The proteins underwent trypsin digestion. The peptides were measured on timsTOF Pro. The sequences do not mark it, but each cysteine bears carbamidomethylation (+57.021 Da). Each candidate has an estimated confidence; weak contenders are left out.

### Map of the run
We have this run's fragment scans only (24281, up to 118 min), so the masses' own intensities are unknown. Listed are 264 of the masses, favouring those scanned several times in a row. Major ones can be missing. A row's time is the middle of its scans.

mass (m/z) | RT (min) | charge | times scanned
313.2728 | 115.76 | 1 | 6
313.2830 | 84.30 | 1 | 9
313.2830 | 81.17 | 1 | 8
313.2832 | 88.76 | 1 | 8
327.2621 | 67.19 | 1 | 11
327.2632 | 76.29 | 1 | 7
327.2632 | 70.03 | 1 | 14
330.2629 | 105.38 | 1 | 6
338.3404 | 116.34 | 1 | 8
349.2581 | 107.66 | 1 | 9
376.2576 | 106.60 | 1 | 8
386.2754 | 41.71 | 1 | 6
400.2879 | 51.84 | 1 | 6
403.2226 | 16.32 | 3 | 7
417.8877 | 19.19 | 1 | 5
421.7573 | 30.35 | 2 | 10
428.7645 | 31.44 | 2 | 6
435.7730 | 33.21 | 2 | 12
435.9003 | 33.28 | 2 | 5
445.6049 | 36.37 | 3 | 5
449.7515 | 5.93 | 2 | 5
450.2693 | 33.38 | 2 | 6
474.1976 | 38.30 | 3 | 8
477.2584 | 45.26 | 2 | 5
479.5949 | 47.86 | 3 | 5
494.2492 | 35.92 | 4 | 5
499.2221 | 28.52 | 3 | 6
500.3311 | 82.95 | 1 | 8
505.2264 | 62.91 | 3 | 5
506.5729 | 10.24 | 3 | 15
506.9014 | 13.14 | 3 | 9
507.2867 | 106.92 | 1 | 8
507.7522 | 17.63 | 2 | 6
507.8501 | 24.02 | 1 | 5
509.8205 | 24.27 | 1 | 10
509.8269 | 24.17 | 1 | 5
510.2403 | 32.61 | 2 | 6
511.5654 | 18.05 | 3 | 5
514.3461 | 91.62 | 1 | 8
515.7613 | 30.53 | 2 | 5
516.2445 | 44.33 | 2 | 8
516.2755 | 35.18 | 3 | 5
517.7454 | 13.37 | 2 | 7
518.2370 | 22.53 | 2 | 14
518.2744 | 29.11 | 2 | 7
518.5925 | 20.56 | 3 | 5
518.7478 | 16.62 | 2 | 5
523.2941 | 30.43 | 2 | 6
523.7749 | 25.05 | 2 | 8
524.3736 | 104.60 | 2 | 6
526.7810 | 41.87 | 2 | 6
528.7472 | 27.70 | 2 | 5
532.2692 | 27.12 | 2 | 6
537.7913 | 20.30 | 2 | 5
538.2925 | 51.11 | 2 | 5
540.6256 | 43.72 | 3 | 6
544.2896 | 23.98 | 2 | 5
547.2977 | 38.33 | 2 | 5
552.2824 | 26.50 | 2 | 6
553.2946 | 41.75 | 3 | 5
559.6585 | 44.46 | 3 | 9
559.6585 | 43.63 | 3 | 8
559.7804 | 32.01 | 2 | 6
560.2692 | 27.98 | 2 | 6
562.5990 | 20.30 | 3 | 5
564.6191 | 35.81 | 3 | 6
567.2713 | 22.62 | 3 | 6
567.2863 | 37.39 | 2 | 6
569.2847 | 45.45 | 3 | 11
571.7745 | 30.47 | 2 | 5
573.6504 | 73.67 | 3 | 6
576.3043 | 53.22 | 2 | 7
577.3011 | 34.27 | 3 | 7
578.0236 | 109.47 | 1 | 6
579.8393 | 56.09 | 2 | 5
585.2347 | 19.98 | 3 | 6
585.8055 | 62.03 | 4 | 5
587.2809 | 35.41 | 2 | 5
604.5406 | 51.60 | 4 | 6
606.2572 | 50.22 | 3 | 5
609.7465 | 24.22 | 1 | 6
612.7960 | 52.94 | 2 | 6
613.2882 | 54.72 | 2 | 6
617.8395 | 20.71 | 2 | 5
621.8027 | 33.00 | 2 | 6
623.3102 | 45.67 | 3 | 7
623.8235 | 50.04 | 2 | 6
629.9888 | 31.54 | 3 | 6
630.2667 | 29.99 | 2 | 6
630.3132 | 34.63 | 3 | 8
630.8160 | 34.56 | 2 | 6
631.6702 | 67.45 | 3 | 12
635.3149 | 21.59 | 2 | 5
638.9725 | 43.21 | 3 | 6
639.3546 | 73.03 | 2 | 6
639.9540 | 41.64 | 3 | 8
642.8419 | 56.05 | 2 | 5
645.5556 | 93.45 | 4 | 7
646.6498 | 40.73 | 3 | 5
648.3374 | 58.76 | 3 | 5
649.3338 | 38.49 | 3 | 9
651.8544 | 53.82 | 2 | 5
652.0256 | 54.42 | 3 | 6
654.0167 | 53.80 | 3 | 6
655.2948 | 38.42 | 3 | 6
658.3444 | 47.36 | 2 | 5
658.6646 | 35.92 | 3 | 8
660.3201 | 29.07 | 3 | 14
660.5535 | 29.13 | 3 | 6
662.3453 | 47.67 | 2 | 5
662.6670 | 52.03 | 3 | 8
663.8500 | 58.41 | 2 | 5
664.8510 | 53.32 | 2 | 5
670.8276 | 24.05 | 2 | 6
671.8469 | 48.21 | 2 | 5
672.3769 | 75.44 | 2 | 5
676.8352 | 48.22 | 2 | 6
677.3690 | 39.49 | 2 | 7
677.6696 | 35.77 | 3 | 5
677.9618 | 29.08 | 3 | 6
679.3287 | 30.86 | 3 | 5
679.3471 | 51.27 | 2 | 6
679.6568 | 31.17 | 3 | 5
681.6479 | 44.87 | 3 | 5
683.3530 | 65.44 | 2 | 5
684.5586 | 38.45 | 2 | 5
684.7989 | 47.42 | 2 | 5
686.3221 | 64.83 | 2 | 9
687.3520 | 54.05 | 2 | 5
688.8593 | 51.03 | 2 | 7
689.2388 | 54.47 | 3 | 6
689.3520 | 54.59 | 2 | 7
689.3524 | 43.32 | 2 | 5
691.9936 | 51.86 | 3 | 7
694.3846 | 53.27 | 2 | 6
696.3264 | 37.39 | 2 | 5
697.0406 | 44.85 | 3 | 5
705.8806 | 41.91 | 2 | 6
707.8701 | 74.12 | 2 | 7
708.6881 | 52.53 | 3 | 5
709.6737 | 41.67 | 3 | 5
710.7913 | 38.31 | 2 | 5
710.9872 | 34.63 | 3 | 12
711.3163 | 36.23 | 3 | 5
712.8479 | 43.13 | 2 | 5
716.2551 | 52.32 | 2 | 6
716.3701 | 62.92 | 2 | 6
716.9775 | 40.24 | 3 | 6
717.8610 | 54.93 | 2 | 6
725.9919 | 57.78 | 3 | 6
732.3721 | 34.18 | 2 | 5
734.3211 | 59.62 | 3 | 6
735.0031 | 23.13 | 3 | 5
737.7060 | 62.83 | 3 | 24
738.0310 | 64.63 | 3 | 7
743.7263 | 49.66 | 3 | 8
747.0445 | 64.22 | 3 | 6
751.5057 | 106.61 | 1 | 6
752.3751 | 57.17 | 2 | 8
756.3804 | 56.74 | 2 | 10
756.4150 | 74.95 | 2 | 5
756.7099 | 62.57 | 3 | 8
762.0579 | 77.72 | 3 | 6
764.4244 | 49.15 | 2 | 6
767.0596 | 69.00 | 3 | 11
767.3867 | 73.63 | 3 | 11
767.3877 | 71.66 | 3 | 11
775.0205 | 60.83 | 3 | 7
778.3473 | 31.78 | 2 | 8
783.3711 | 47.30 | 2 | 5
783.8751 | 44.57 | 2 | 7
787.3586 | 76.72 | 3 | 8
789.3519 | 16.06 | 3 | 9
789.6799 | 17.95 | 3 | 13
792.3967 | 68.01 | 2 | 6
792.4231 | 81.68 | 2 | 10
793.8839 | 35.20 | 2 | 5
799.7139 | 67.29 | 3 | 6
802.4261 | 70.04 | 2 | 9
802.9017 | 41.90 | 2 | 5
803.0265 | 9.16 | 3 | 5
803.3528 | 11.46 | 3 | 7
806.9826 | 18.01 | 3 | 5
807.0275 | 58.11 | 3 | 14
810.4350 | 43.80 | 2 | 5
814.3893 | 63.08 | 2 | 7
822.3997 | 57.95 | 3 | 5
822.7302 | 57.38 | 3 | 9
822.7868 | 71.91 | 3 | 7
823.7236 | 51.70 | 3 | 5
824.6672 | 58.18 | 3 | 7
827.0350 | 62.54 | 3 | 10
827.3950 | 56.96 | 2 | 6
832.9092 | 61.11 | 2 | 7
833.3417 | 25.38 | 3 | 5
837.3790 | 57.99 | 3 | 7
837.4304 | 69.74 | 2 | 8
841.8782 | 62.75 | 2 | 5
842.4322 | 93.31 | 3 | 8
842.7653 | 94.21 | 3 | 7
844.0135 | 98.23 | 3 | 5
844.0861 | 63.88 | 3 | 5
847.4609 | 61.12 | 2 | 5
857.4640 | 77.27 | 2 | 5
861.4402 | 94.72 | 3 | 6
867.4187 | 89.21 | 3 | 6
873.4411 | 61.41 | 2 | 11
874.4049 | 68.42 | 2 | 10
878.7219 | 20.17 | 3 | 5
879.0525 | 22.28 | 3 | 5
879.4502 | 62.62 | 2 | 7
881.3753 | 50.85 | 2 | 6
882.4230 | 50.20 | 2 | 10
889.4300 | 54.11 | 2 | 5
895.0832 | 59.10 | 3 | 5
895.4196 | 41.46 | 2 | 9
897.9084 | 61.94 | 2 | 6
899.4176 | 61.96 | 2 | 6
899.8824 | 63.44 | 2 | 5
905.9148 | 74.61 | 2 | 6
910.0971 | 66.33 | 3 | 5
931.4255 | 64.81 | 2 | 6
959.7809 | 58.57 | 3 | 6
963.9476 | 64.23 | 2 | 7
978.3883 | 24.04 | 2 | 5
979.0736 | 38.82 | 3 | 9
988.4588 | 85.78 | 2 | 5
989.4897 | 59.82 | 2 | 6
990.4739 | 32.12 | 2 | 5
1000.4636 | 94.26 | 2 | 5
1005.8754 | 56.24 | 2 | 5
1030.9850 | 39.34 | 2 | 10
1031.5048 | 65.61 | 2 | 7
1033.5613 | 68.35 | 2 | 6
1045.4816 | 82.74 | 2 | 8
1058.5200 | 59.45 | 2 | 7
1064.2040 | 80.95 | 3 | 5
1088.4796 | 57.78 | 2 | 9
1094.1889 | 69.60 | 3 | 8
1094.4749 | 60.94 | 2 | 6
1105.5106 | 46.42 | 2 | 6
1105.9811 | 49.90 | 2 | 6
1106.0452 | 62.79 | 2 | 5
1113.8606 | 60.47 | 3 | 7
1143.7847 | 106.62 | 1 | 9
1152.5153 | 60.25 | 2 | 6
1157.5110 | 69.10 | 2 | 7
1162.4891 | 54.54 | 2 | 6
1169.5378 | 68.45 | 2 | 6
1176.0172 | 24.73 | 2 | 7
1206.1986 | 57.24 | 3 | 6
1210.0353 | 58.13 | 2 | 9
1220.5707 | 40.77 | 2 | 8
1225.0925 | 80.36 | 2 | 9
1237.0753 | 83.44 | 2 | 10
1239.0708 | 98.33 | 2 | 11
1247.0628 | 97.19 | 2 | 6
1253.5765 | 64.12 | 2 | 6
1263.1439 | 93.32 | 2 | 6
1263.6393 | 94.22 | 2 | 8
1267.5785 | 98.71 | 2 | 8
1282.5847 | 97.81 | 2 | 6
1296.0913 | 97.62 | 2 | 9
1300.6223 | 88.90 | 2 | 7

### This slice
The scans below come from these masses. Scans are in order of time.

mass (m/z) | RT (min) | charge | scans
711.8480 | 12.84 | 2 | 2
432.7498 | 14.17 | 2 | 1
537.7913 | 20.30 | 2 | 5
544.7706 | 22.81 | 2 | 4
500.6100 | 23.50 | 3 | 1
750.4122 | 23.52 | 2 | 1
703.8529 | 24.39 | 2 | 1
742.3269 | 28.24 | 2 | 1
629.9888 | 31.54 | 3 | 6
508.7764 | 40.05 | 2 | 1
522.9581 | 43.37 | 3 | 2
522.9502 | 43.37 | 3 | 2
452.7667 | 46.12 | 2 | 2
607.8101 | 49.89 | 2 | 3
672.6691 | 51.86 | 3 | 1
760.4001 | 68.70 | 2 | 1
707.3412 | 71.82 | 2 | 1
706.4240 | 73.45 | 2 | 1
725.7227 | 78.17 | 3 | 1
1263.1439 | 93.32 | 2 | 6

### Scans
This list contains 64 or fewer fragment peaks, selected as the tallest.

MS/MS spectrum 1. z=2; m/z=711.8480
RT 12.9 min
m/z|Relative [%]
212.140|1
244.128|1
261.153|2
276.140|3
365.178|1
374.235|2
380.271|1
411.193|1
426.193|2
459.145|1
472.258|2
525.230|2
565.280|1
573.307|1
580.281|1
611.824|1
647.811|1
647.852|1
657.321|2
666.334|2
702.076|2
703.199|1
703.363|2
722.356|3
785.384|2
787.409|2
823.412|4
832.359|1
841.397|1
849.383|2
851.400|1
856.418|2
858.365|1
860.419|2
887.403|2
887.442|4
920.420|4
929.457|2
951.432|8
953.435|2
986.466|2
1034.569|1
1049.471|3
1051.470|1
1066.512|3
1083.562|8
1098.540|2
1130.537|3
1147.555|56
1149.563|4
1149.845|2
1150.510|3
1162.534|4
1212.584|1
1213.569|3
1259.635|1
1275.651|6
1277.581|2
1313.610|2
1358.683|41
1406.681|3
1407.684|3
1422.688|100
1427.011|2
Interpreted peaks: 244.128 = y(2)-17 | 261.153 = y(2) | 276.140 = b(2) | 374.235 = y(3) | 472.258 = b(4) | 525.230 = b(9)^2 | 565.280 = y(10)-18^2 | 573.307 = b(5) | 785.384 = b(7)-64 | 832.359 = b(7)-17 | 849.383 = b(7) | 856.418 = b(8)-64 | 887.442 = y(8)-64 | 920.420 = b(8) | 951.432 = y(8) | 1049.471 = b(9) | 1083.562 = y(10)-64 | 1098.540 = b(10)-64 | 1130.537 = y(10)-17 | 1147.555 = y(10) | 1162.534 = b(10) | 1212.584 = b(11)-64 | 1275.651 = y(11) | 1422.688 = precursor
Proposed peptide: M[Oxidation]KPVTEM[Oxidation]AEINK (confidence 99%)

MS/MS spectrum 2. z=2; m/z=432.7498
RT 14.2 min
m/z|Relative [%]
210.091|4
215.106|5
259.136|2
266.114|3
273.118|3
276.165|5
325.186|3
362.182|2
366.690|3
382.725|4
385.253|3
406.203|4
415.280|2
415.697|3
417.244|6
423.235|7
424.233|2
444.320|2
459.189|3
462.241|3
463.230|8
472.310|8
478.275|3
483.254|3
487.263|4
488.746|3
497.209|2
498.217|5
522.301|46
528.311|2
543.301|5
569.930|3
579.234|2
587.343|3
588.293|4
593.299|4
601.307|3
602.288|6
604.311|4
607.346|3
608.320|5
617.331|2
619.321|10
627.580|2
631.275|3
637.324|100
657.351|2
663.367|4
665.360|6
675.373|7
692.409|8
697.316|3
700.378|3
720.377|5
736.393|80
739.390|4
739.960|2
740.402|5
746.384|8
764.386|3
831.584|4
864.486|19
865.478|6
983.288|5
Interpreted peaks: 259.136 = y(2)-17 | 276.165 = y(2) | 325.186 = b(3)-18 | 406.203 = y(3)-17 | 423.235 = y(3) | 424.233 = precursor-17^2 | 522.301 = y(4) | 619.321 = y(5)-18 | 637.324 = y(5) | 736.393 = y(6) | 864.486 = precursor
Proposed peptide: KVDVFTR (confidence 99%)

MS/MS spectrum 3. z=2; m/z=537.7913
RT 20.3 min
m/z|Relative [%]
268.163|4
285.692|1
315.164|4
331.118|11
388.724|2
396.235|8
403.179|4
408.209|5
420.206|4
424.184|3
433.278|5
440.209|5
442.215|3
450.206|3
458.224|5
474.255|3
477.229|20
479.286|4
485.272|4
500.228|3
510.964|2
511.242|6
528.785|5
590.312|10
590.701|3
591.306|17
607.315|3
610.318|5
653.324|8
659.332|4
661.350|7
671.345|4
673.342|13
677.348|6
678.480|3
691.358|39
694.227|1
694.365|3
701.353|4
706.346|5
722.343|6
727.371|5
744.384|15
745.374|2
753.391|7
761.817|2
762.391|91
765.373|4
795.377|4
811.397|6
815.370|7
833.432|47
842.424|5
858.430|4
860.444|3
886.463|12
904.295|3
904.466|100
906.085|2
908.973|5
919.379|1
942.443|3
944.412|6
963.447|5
Interpreted peaks: 315.164 = int(AAAT) | 403.179 = y(4)-17 | 408.209 = y(9)-18^2 | 420.206 = y(4) | 477.229 = y(5) | 485.272 = b(6) | 528.785 = precursor-18^2 | 590.312 = y(6) | 673.342 = y(7)-18 | 691.358 = y(7) | 744.384 = y(8)-18 | 745.374 = y(8)-17 | 762.391 = y(8) | 833.432 = y(9) | 886.463 = y(10)-18 | 904.466 = y(10)
Proposed peptide: AVAAATLGDASK (confidence 99%)

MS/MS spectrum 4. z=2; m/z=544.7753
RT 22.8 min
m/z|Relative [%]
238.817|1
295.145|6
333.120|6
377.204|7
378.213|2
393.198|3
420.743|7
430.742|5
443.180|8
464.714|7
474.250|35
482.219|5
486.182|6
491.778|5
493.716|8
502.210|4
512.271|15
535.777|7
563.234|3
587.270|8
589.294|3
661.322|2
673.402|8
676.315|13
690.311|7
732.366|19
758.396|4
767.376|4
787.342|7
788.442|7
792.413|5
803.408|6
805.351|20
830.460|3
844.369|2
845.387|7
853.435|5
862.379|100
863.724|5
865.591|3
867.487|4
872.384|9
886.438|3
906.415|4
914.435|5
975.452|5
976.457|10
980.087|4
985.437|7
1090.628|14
Interpreted peaks: 295.145 = y(5)^2 | 377.204 = y(3) | 443.180 = int(DPET) | 474.250 = y(4) | 535.777 = precursor-18^2 | 589.294 = y(5) | 676.315 = y(6) | 787.342 = y(7)-18 | 805.351 = y(7) | 844.369 = y(8)-18 | 862.379 = y(8) | 975.452 = y(9)
Proposed peptide: LLGESDPETK (confidence 99%)

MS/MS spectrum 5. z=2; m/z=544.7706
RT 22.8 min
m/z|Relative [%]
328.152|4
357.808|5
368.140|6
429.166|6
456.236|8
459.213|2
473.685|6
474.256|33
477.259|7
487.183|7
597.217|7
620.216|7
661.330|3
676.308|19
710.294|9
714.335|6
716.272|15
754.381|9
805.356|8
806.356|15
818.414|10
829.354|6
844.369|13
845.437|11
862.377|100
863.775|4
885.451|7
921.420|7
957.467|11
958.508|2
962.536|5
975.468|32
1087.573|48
The same precursor as scan 4 and at about the same time. Shared peaks include scan 4's y(4), y(6), y(7), y(8) and y(9).
Interpreted peaks: 328.152 = int(PET) | 474.256 = y(4) | 676.308 = y(6) | 805.356 = y(7) | 844.369 = y(8)-18 | 862.377 = y(8) | 975.468 = y(9)
Proposed peptide: LLGESDPETK (confidence 99%)

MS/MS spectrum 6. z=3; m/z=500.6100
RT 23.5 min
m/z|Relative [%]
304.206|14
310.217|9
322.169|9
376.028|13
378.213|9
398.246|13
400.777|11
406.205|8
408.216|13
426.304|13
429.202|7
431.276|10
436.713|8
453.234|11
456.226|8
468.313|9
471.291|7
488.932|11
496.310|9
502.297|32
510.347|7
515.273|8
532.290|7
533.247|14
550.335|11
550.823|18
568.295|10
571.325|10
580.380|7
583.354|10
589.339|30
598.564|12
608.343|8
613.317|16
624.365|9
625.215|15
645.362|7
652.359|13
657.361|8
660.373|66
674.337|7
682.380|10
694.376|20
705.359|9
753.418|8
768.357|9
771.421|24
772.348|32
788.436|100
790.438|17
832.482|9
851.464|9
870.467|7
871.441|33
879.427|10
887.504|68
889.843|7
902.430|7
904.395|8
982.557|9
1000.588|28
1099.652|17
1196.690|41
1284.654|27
Interpreted peaks: 431.276 = y(4) | 550.335 = y(11)^2 | 571.325 = y(6)-18 | 589.339 = y(6) | 613.317 = b(6) | 660.373 = y(7) | 694.376 = b(7)-18 | 771.421 = y(8)-17 | 788.436 = y(8) | 870.467 = y(9)-17 | 887.504 = y(9) | 1000.588 = y(10) | 1099.652 = y(11) | 1196.690 = y(12)
Proposed peptide: TDSPVIVQASAGARK (confidence 99%)

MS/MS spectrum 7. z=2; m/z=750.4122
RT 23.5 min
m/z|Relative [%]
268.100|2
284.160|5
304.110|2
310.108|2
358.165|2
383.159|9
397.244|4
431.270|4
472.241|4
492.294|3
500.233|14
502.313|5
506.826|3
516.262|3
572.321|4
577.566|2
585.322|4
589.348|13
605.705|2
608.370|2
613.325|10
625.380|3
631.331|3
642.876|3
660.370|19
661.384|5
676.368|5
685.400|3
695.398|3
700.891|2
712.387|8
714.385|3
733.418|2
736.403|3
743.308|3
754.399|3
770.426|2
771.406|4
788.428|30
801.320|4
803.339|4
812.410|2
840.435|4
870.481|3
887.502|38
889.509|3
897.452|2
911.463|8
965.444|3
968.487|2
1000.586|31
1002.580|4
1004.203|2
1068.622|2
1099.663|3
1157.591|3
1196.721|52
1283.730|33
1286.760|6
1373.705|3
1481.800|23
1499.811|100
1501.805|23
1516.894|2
Same neutral mass as scan 6, in a different charge state and at about the same time. Recurring here: that scan's b(6), y(4), y(6), y(7), y(8), y(9), y(10) and y(11).
Interpreted peaks: 284.160 = int(SPV) | 304.110 = b(3) | 383.159 = b(4)-18 | 397.244 = int(SPVI) | 431.270 = y(4) | 472.241 = a(5) | 492.294 = y(10)-17^2 | 500.233 = b(5) | 502.313 = y(5) | 572.321 = y(6)-17 | 585.322 = a(6) | 589.348 = y(6) | 608.370 = int(PVIVQA) | 613.325 = b(6) | 660.370 = y(7) | 712.387 = b(7) | 770.426 = y(8)-18 | 771.406 = y(8)-17 | 788.428 = y(8) | 840.435 = b(8) | 870.481 = y(9)-17 | 887.502 = y(9) | 1000.586 = y(10) | 1099.663 = y(11) | 1196.721 = y(12) | 1283.730 = y(13) | 1499.811 = precursor
Proposed peptide: TDSPVIVQASAGARK (confidence 99%)

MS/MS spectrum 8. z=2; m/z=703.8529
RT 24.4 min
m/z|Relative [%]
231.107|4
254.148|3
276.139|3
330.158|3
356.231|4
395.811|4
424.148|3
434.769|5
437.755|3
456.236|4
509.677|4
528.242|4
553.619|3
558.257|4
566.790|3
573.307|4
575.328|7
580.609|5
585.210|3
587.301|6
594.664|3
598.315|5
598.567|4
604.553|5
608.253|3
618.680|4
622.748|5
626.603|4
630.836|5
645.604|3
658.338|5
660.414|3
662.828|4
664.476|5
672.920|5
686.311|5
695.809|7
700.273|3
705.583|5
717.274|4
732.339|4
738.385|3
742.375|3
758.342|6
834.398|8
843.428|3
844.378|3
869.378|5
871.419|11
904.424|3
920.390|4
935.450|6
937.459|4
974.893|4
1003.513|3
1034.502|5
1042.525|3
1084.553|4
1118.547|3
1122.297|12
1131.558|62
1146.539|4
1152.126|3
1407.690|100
Compared with scan 1, this peptide measures about 15.99 Da lighter. The peaks in common include that scan's b(2) and b(5). Moved by the same mass: that scan's b(8) to 904.424, b(10) to 1146.539, y(8) to 935.450, y(10) to 1131.558.
Interpreted peaks: 276.139 = b(2) | 558.257 = int(PVTEM) | 573.307 = b(5) | 834.398 = y(7) | 904.424 = b(8) | 935.450 = y(8) | 1034.502 = y(9) | 1118.547 = a(10) | 1131.558 = y(10) | 1146.539 = b(10)
Proposed peptide: M[Oxidation]KPVTEMAEINK (confidence 99%)

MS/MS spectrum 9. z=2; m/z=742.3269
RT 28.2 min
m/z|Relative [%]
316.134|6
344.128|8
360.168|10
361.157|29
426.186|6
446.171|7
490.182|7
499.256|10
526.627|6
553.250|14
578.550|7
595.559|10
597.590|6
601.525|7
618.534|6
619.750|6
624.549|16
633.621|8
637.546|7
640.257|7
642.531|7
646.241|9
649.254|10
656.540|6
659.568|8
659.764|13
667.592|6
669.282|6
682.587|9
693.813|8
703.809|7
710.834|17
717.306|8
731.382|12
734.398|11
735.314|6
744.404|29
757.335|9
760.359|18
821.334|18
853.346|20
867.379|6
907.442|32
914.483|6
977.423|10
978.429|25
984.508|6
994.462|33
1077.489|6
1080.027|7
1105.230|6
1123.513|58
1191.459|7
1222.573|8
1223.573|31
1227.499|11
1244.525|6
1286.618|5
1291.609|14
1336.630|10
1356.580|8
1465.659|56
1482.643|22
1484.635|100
Interpreted peaks: 344.128 = b(3)-17 | 361.157 = b(3) | 499.256 = y(4) | 553.250 = y(9)-18^2 | 669.282 = b(11)^2 | 760.359 = y(6) | 907.442 = y(7) | 994.462 = y(8) | 1123.513 = y(9) | 1222.573 = y(10) | 1336.630 = y(11)
Proposed peptide: M[Oxidation]NVESFNFNHTK (confidence 99%)

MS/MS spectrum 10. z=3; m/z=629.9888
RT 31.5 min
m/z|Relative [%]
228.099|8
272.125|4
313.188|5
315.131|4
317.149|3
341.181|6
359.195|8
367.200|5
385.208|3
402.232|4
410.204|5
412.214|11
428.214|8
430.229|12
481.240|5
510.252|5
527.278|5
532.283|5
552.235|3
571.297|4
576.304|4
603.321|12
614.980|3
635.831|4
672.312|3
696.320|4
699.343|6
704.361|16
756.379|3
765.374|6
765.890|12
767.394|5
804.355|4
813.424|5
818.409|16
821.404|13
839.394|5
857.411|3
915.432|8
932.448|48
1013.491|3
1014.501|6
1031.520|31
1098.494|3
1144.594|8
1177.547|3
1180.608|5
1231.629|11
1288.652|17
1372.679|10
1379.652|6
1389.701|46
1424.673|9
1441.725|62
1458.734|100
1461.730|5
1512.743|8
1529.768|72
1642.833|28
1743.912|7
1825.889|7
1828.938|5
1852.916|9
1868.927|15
Interpreted peaks: -
Proposed peptide: unassigned

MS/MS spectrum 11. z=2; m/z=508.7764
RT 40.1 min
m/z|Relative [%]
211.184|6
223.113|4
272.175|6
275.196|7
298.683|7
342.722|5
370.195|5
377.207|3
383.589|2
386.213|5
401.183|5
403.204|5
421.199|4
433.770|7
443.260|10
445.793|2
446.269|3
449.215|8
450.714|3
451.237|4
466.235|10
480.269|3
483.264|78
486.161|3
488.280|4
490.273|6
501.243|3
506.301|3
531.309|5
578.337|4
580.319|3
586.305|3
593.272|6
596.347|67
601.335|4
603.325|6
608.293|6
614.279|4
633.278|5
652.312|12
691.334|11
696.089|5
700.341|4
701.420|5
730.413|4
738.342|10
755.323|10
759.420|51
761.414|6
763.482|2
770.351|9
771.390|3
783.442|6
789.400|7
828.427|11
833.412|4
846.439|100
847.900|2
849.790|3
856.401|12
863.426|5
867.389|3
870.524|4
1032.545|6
Interpreted peaks: -
Proposed peptide: no peptide assigned

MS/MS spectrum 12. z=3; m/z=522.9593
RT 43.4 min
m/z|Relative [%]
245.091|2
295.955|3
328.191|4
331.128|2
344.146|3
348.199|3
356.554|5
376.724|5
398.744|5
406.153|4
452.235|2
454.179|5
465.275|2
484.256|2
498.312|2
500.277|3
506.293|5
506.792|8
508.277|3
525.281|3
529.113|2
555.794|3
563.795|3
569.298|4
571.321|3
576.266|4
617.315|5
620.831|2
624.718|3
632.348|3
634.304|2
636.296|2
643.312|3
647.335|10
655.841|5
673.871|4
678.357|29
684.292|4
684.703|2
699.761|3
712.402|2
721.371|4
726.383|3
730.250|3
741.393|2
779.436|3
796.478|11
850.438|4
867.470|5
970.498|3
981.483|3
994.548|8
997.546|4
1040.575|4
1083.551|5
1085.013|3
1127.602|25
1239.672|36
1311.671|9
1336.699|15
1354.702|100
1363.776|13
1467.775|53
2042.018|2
Interpreted peaks: 328.191 = b(3) | 344.146 = int(DID) | 398.744 = y(7)^2 | 506.293 = y(9)^2 | 563.795 = y(10)^2 | 796.478 = y(7) | 850.438 = b(8)-18 | 994.548 = y(9)-17 | 1239.672 = y(11) | 1336.699 = y(12)-18 | 1354.702 = y(12) | 1467.775 = y(13)
Proposed peptide: VIDIDQSPIGRTPR (confidence 90%)

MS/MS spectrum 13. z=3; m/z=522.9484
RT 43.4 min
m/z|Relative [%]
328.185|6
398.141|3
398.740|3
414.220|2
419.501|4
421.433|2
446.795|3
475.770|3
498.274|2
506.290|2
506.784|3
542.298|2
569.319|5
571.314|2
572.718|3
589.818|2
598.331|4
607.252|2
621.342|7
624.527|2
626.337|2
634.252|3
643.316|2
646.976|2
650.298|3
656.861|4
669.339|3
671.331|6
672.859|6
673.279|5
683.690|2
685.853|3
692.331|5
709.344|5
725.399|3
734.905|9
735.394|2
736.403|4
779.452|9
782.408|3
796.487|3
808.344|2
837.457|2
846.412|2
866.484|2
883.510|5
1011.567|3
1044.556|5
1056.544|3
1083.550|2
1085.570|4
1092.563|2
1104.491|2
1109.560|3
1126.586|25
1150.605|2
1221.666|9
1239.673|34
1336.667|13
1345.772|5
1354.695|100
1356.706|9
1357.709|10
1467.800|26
Same precursor as scan 12 and at about the same time. Shared peaks include scan 12's b(3), y(7), y(7)^2, y(9)^2, y(11), y(12) and y(13).
Interpreted peaks: 328.185 = b(3) | 398.740 = y(7)^2 | 506.290 = y(9)^2 | 569.319 = y(5)-17 | 669.339 = y(12)-17^2 | 725.399 = y(13)-18^2 | 779.452 = y(7)-17 | 796.487 = y(7) | 866.484 = y(8)-17 | 883.510 = y(8) | 1011.567 = y(9) | 1109.560 = y(10)-17 | 1126.586 = y(10) | 1221.666 = y(11)-18 | 1239.673 = y(11) | 1354.695 = y(12) | 1467.800 = y(13)
Proposed peptide: VIDIDQSPIGRTPR (confidence 90%)

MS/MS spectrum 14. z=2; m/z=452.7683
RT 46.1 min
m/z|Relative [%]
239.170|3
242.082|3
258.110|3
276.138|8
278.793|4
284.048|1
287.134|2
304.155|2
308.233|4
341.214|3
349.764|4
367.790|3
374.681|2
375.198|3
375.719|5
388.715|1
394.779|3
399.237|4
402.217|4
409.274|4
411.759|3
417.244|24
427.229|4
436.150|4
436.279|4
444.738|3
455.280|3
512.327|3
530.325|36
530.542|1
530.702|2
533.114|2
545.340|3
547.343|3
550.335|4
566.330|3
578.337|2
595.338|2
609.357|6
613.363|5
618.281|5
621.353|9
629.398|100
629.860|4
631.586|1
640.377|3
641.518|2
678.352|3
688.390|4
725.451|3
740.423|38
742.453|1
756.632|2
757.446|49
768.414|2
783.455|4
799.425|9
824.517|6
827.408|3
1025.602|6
Interpreted peaks: 276.138 = b(2) | 375.198 = b(3) | 455.280 = int(VELI) | 512.327 = y(4)-18 | 530.325 = y(4) | 629.398 = y(5) | 740.423 = y(6)-17 | 757.446 = y(6)
Proposed peptide: FQVELIR (confidence 45%); else FQVLEIR (confidence 10%)
The peaks leave doubt about the order of one residue pair.

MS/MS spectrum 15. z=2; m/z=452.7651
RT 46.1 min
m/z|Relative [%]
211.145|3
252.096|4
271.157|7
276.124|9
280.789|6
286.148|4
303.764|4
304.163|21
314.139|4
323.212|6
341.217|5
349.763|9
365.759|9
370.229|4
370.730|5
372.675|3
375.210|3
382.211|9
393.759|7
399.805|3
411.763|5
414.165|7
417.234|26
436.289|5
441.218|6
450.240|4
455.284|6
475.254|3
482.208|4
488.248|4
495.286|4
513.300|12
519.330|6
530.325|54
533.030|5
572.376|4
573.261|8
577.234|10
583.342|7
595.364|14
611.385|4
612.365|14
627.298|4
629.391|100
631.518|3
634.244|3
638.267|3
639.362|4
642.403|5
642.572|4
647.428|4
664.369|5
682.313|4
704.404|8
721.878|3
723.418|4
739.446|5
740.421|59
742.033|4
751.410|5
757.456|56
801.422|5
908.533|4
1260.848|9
Interpreted peaks: 370.229 = y(6)-18^2 | 375.210 = b(3) | 455.284 = int(VELI) | 513.300 = y(4)-17 | 530.325 = y(4) | 611.385 = y(5)-18 | 612.365 = y(5)-17 | 629.391 = y(5) | 739.446 = y(6)-18 | 740.421 = y(6)-17 | 757.456 = y(6)
Proposed peptide: FQVELIR (confidence 75%)

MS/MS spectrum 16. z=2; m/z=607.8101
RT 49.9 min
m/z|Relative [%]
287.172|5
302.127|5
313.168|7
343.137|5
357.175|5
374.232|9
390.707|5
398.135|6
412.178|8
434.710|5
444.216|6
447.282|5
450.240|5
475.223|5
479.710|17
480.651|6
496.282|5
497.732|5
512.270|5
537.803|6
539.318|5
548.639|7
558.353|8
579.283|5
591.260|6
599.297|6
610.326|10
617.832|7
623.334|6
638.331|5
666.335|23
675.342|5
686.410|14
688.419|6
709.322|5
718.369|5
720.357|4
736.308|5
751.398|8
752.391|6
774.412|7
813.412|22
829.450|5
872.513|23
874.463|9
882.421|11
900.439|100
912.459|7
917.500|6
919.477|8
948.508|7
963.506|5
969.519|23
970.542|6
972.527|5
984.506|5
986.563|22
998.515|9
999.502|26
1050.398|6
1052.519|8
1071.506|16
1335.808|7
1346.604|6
Interpreted peaks: 599.297 = precursor-17^2 | 666.335 = y(6) | 813.412 = y(7) | 882.421 = y(8)-18 | 900.439 = y(8) | 999.502 = y(9)
Proposed peptide: GSAVSFGEYGLK (confidence 75%)

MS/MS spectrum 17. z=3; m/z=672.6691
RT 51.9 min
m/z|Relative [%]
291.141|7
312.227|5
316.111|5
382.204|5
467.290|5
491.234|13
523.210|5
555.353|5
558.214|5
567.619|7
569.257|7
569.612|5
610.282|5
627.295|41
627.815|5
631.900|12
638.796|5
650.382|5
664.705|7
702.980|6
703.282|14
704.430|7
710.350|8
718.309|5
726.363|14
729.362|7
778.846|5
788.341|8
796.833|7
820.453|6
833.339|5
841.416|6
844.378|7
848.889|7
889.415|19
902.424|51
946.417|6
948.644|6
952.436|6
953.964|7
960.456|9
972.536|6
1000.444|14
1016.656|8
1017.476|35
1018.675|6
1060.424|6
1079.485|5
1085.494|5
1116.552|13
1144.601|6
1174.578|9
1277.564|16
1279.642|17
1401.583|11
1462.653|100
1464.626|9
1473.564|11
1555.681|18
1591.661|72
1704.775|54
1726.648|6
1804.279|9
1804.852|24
Interpreted peaks: 312.227 = b(3) | 316.111 = int(EGE) | 627.295 = y(5) | 638.796 = y(11)^2 | 726.363 = y(6) | 844.378 = y(15)-17^2 | 889.415 = y(7) | 902.424 = y(16)^2 | 960.456 = y(8) | 1017.476 = y(9) | 1116.552 = y(10) | 1462.653 = y(13) | 1704.775 = y(15)
Proposed peptide: IVVLEGECVGAYVHSNNR (confidence 99%)

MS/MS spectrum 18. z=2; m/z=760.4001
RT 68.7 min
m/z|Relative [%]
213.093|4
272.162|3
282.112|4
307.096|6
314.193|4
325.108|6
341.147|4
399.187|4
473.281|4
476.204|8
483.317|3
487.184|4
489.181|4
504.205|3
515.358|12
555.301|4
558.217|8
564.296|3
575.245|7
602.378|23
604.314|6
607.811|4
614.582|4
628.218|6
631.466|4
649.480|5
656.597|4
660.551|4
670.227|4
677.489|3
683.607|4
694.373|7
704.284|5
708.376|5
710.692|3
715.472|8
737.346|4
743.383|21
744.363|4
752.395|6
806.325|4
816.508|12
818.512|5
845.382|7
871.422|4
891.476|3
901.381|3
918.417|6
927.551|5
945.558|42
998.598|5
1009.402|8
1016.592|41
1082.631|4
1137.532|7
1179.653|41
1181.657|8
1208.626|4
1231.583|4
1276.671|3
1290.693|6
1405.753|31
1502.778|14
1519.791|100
Interpreted peaks: 272.162 = y(3)-17 | 341.147 = b(3) | 473.281 = y(9)^2 | 487.184 = b(4)-17 | 504.205 = b(4) | 515.358 = y(5) | 558.217 = b(5)-17 | 575.245 = b(5) | 602.378 = y(6) | 694.373 = y(13)-18^2 | 704.284 = b(6) | 715.472 = y(7) | 816.508 = y(8) | 901.381 = b(8)-17 | 918.417 = b(8) | 927.551 = y(9)-18 | 945.558 = y(9) | 998.598 = y(10)-18 | 1016.592 = y(10) | 1179.653 = y(11) | 1290.693 = y(12)-18 | 1405.753 = y(13) | 1519.791 = precursor
Proposed peptide: NPEYAETLSLLAAK (confidence 99%)

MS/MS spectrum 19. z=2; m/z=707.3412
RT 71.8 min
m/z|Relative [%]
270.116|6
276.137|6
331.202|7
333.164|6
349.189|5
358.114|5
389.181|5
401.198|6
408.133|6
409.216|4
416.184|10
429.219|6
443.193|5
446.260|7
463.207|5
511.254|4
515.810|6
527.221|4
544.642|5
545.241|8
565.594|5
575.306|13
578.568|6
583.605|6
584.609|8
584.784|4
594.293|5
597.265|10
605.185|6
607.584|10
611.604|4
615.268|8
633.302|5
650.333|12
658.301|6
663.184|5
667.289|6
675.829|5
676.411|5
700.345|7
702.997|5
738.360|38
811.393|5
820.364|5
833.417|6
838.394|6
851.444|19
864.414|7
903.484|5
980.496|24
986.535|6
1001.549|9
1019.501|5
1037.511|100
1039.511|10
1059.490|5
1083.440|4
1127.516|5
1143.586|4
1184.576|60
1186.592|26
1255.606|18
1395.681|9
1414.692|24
Interpreted peaks: 416.184 = b(5)-18 | 446.260 = y(4) | 545.241 = b(6)-18 | 575.306 = y(5) | 738.360 = y(6) | 851.444 = y(7) | 980.496 = y(8) | 1019.501 = y(9)-18 | 1037.511 = y(9) | 1083.440 = b(10) | 1184.576 = y(10) | 1255.606 = y(11)
Proposed peptide: GTAFGEIYEDLAK (confidence 99%)

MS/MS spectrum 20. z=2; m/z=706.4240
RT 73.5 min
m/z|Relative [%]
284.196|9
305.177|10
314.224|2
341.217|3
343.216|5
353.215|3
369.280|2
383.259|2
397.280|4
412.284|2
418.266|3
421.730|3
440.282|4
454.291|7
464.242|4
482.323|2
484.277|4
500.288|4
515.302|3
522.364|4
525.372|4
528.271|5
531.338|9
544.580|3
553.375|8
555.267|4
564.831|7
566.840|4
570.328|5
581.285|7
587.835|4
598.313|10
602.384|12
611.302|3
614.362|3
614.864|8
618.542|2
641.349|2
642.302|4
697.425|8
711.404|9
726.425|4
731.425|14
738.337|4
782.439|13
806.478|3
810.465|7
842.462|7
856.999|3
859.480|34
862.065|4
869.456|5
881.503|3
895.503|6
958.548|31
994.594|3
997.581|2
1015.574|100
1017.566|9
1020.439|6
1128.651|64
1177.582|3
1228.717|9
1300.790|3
Interpreted peaks: 284.196 = b(3) | 305.177 = y(3) | 341.217 = int(AVLG) | 397.280 = b(4) | 418.266 = y(4) | 421.730 = y(8)-17^2 | 454.291 = b(5) | 525.372 = a(6) | 531.338 = y(5) | 553.375 = b(6) | 564.831 = y(11)^2 | 602.384 = y(6) | 614.362 = y(12)^2 | 697.425 = precursor-18^2 | 731.425 = y(7) | 810.465 = b(8) | 842.462 = y(8)-17 | 859.480 = y(8) | 881.503 = b(9) | 958.548 = y(9) | 994.594 = b(10) | 997.581 = y(10)-18 | 1015.574 = y(10) | 1128.651 = y(11)
Proposed peptide: IAVLGVQEALLASK (confidence 99%)

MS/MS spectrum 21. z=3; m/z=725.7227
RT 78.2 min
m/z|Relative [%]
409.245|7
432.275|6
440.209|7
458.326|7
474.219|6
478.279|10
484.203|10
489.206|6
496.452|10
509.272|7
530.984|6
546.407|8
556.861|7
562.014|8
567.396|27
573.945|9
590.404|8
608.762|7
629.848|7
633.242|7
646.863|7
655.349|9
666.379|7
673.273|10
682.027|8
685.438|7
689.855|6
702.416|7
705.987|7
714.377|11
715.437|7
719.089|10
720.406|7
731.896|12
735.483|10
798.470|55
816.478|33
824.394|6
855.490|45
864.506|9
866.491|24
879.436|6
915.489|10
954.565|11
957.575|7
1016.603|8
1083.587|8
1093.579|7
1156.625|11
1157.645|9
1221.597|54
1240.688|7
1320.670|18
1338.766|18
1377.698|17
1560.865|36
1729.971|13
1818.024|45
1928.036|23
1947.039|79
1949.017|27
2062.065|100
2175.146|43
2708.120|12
Interpreted peaks: 484.203 = b(5)-18 | 714.377 = b(7) | 798.470 = y(8) | 855.490 = y(9) | 954.565 = y(10) | 1083.587 = y(11) | 1221.597 = b(12) | 1320.670 = b(13) | 1377.698 = b(14) | 1560.865 = y(16) | 1818.024 = y(19) | 1947.039 = y(20) | 2062.065 = y(21) | 2175.146 = precursor
Proposed peptide: LDESGIVHIGAEVGPGDILVGK (confidence 90%)

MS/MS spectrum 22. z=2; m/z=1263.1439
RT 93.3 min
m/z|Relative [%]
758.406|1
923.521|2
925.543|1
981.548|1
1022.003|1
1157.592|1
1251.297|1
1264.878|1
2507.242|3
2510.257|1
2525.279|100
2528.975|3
Interpreted peaks: -
Proposed peptide: no reliable match

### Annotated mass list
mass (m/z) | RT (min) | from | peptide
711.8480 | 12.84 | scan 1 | M[Oxidation]KPVTEM[Oxidation]AEINK
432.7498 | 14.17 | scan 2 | KVDVFTR
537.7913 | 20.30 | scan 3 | AVAAATLGDASK
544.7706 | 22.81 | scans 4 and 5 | LLGESDPETK
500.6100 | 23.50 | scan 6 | TDSPVIVQASAGARK
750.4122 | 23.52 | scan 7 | TDSPVIVQASAGARK
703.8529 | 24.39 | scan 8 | M[Oxidation]KPVTEMAEINK
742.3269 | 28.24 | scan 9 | M[Oxidation]NVESFNFNHTK
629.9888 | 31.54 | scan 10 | unknown
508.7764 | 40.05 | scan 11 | unknown
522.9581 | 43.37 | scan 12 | VIDIDQSPIGRTPR
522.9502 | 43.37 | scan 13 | VIDIDQSPIGRTPR
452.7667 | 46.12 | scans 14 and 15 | FQVELIR (uncertain)
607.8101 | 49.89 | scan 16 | GSAVSFGEYGLK (uncertain)
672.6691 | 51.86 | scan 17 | IVVLEGECVGAYVHSNNR
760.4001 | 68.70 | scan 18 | NPEYAETLSLLAAK
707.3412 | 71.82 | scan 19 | GTAFGEIYEDLAK
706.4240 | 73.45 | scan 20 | IAVLGVQEALLASK
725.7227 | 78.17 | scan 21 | LDESGIVHIGAEVGPGDILVGK
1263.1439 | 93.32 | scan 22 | unknown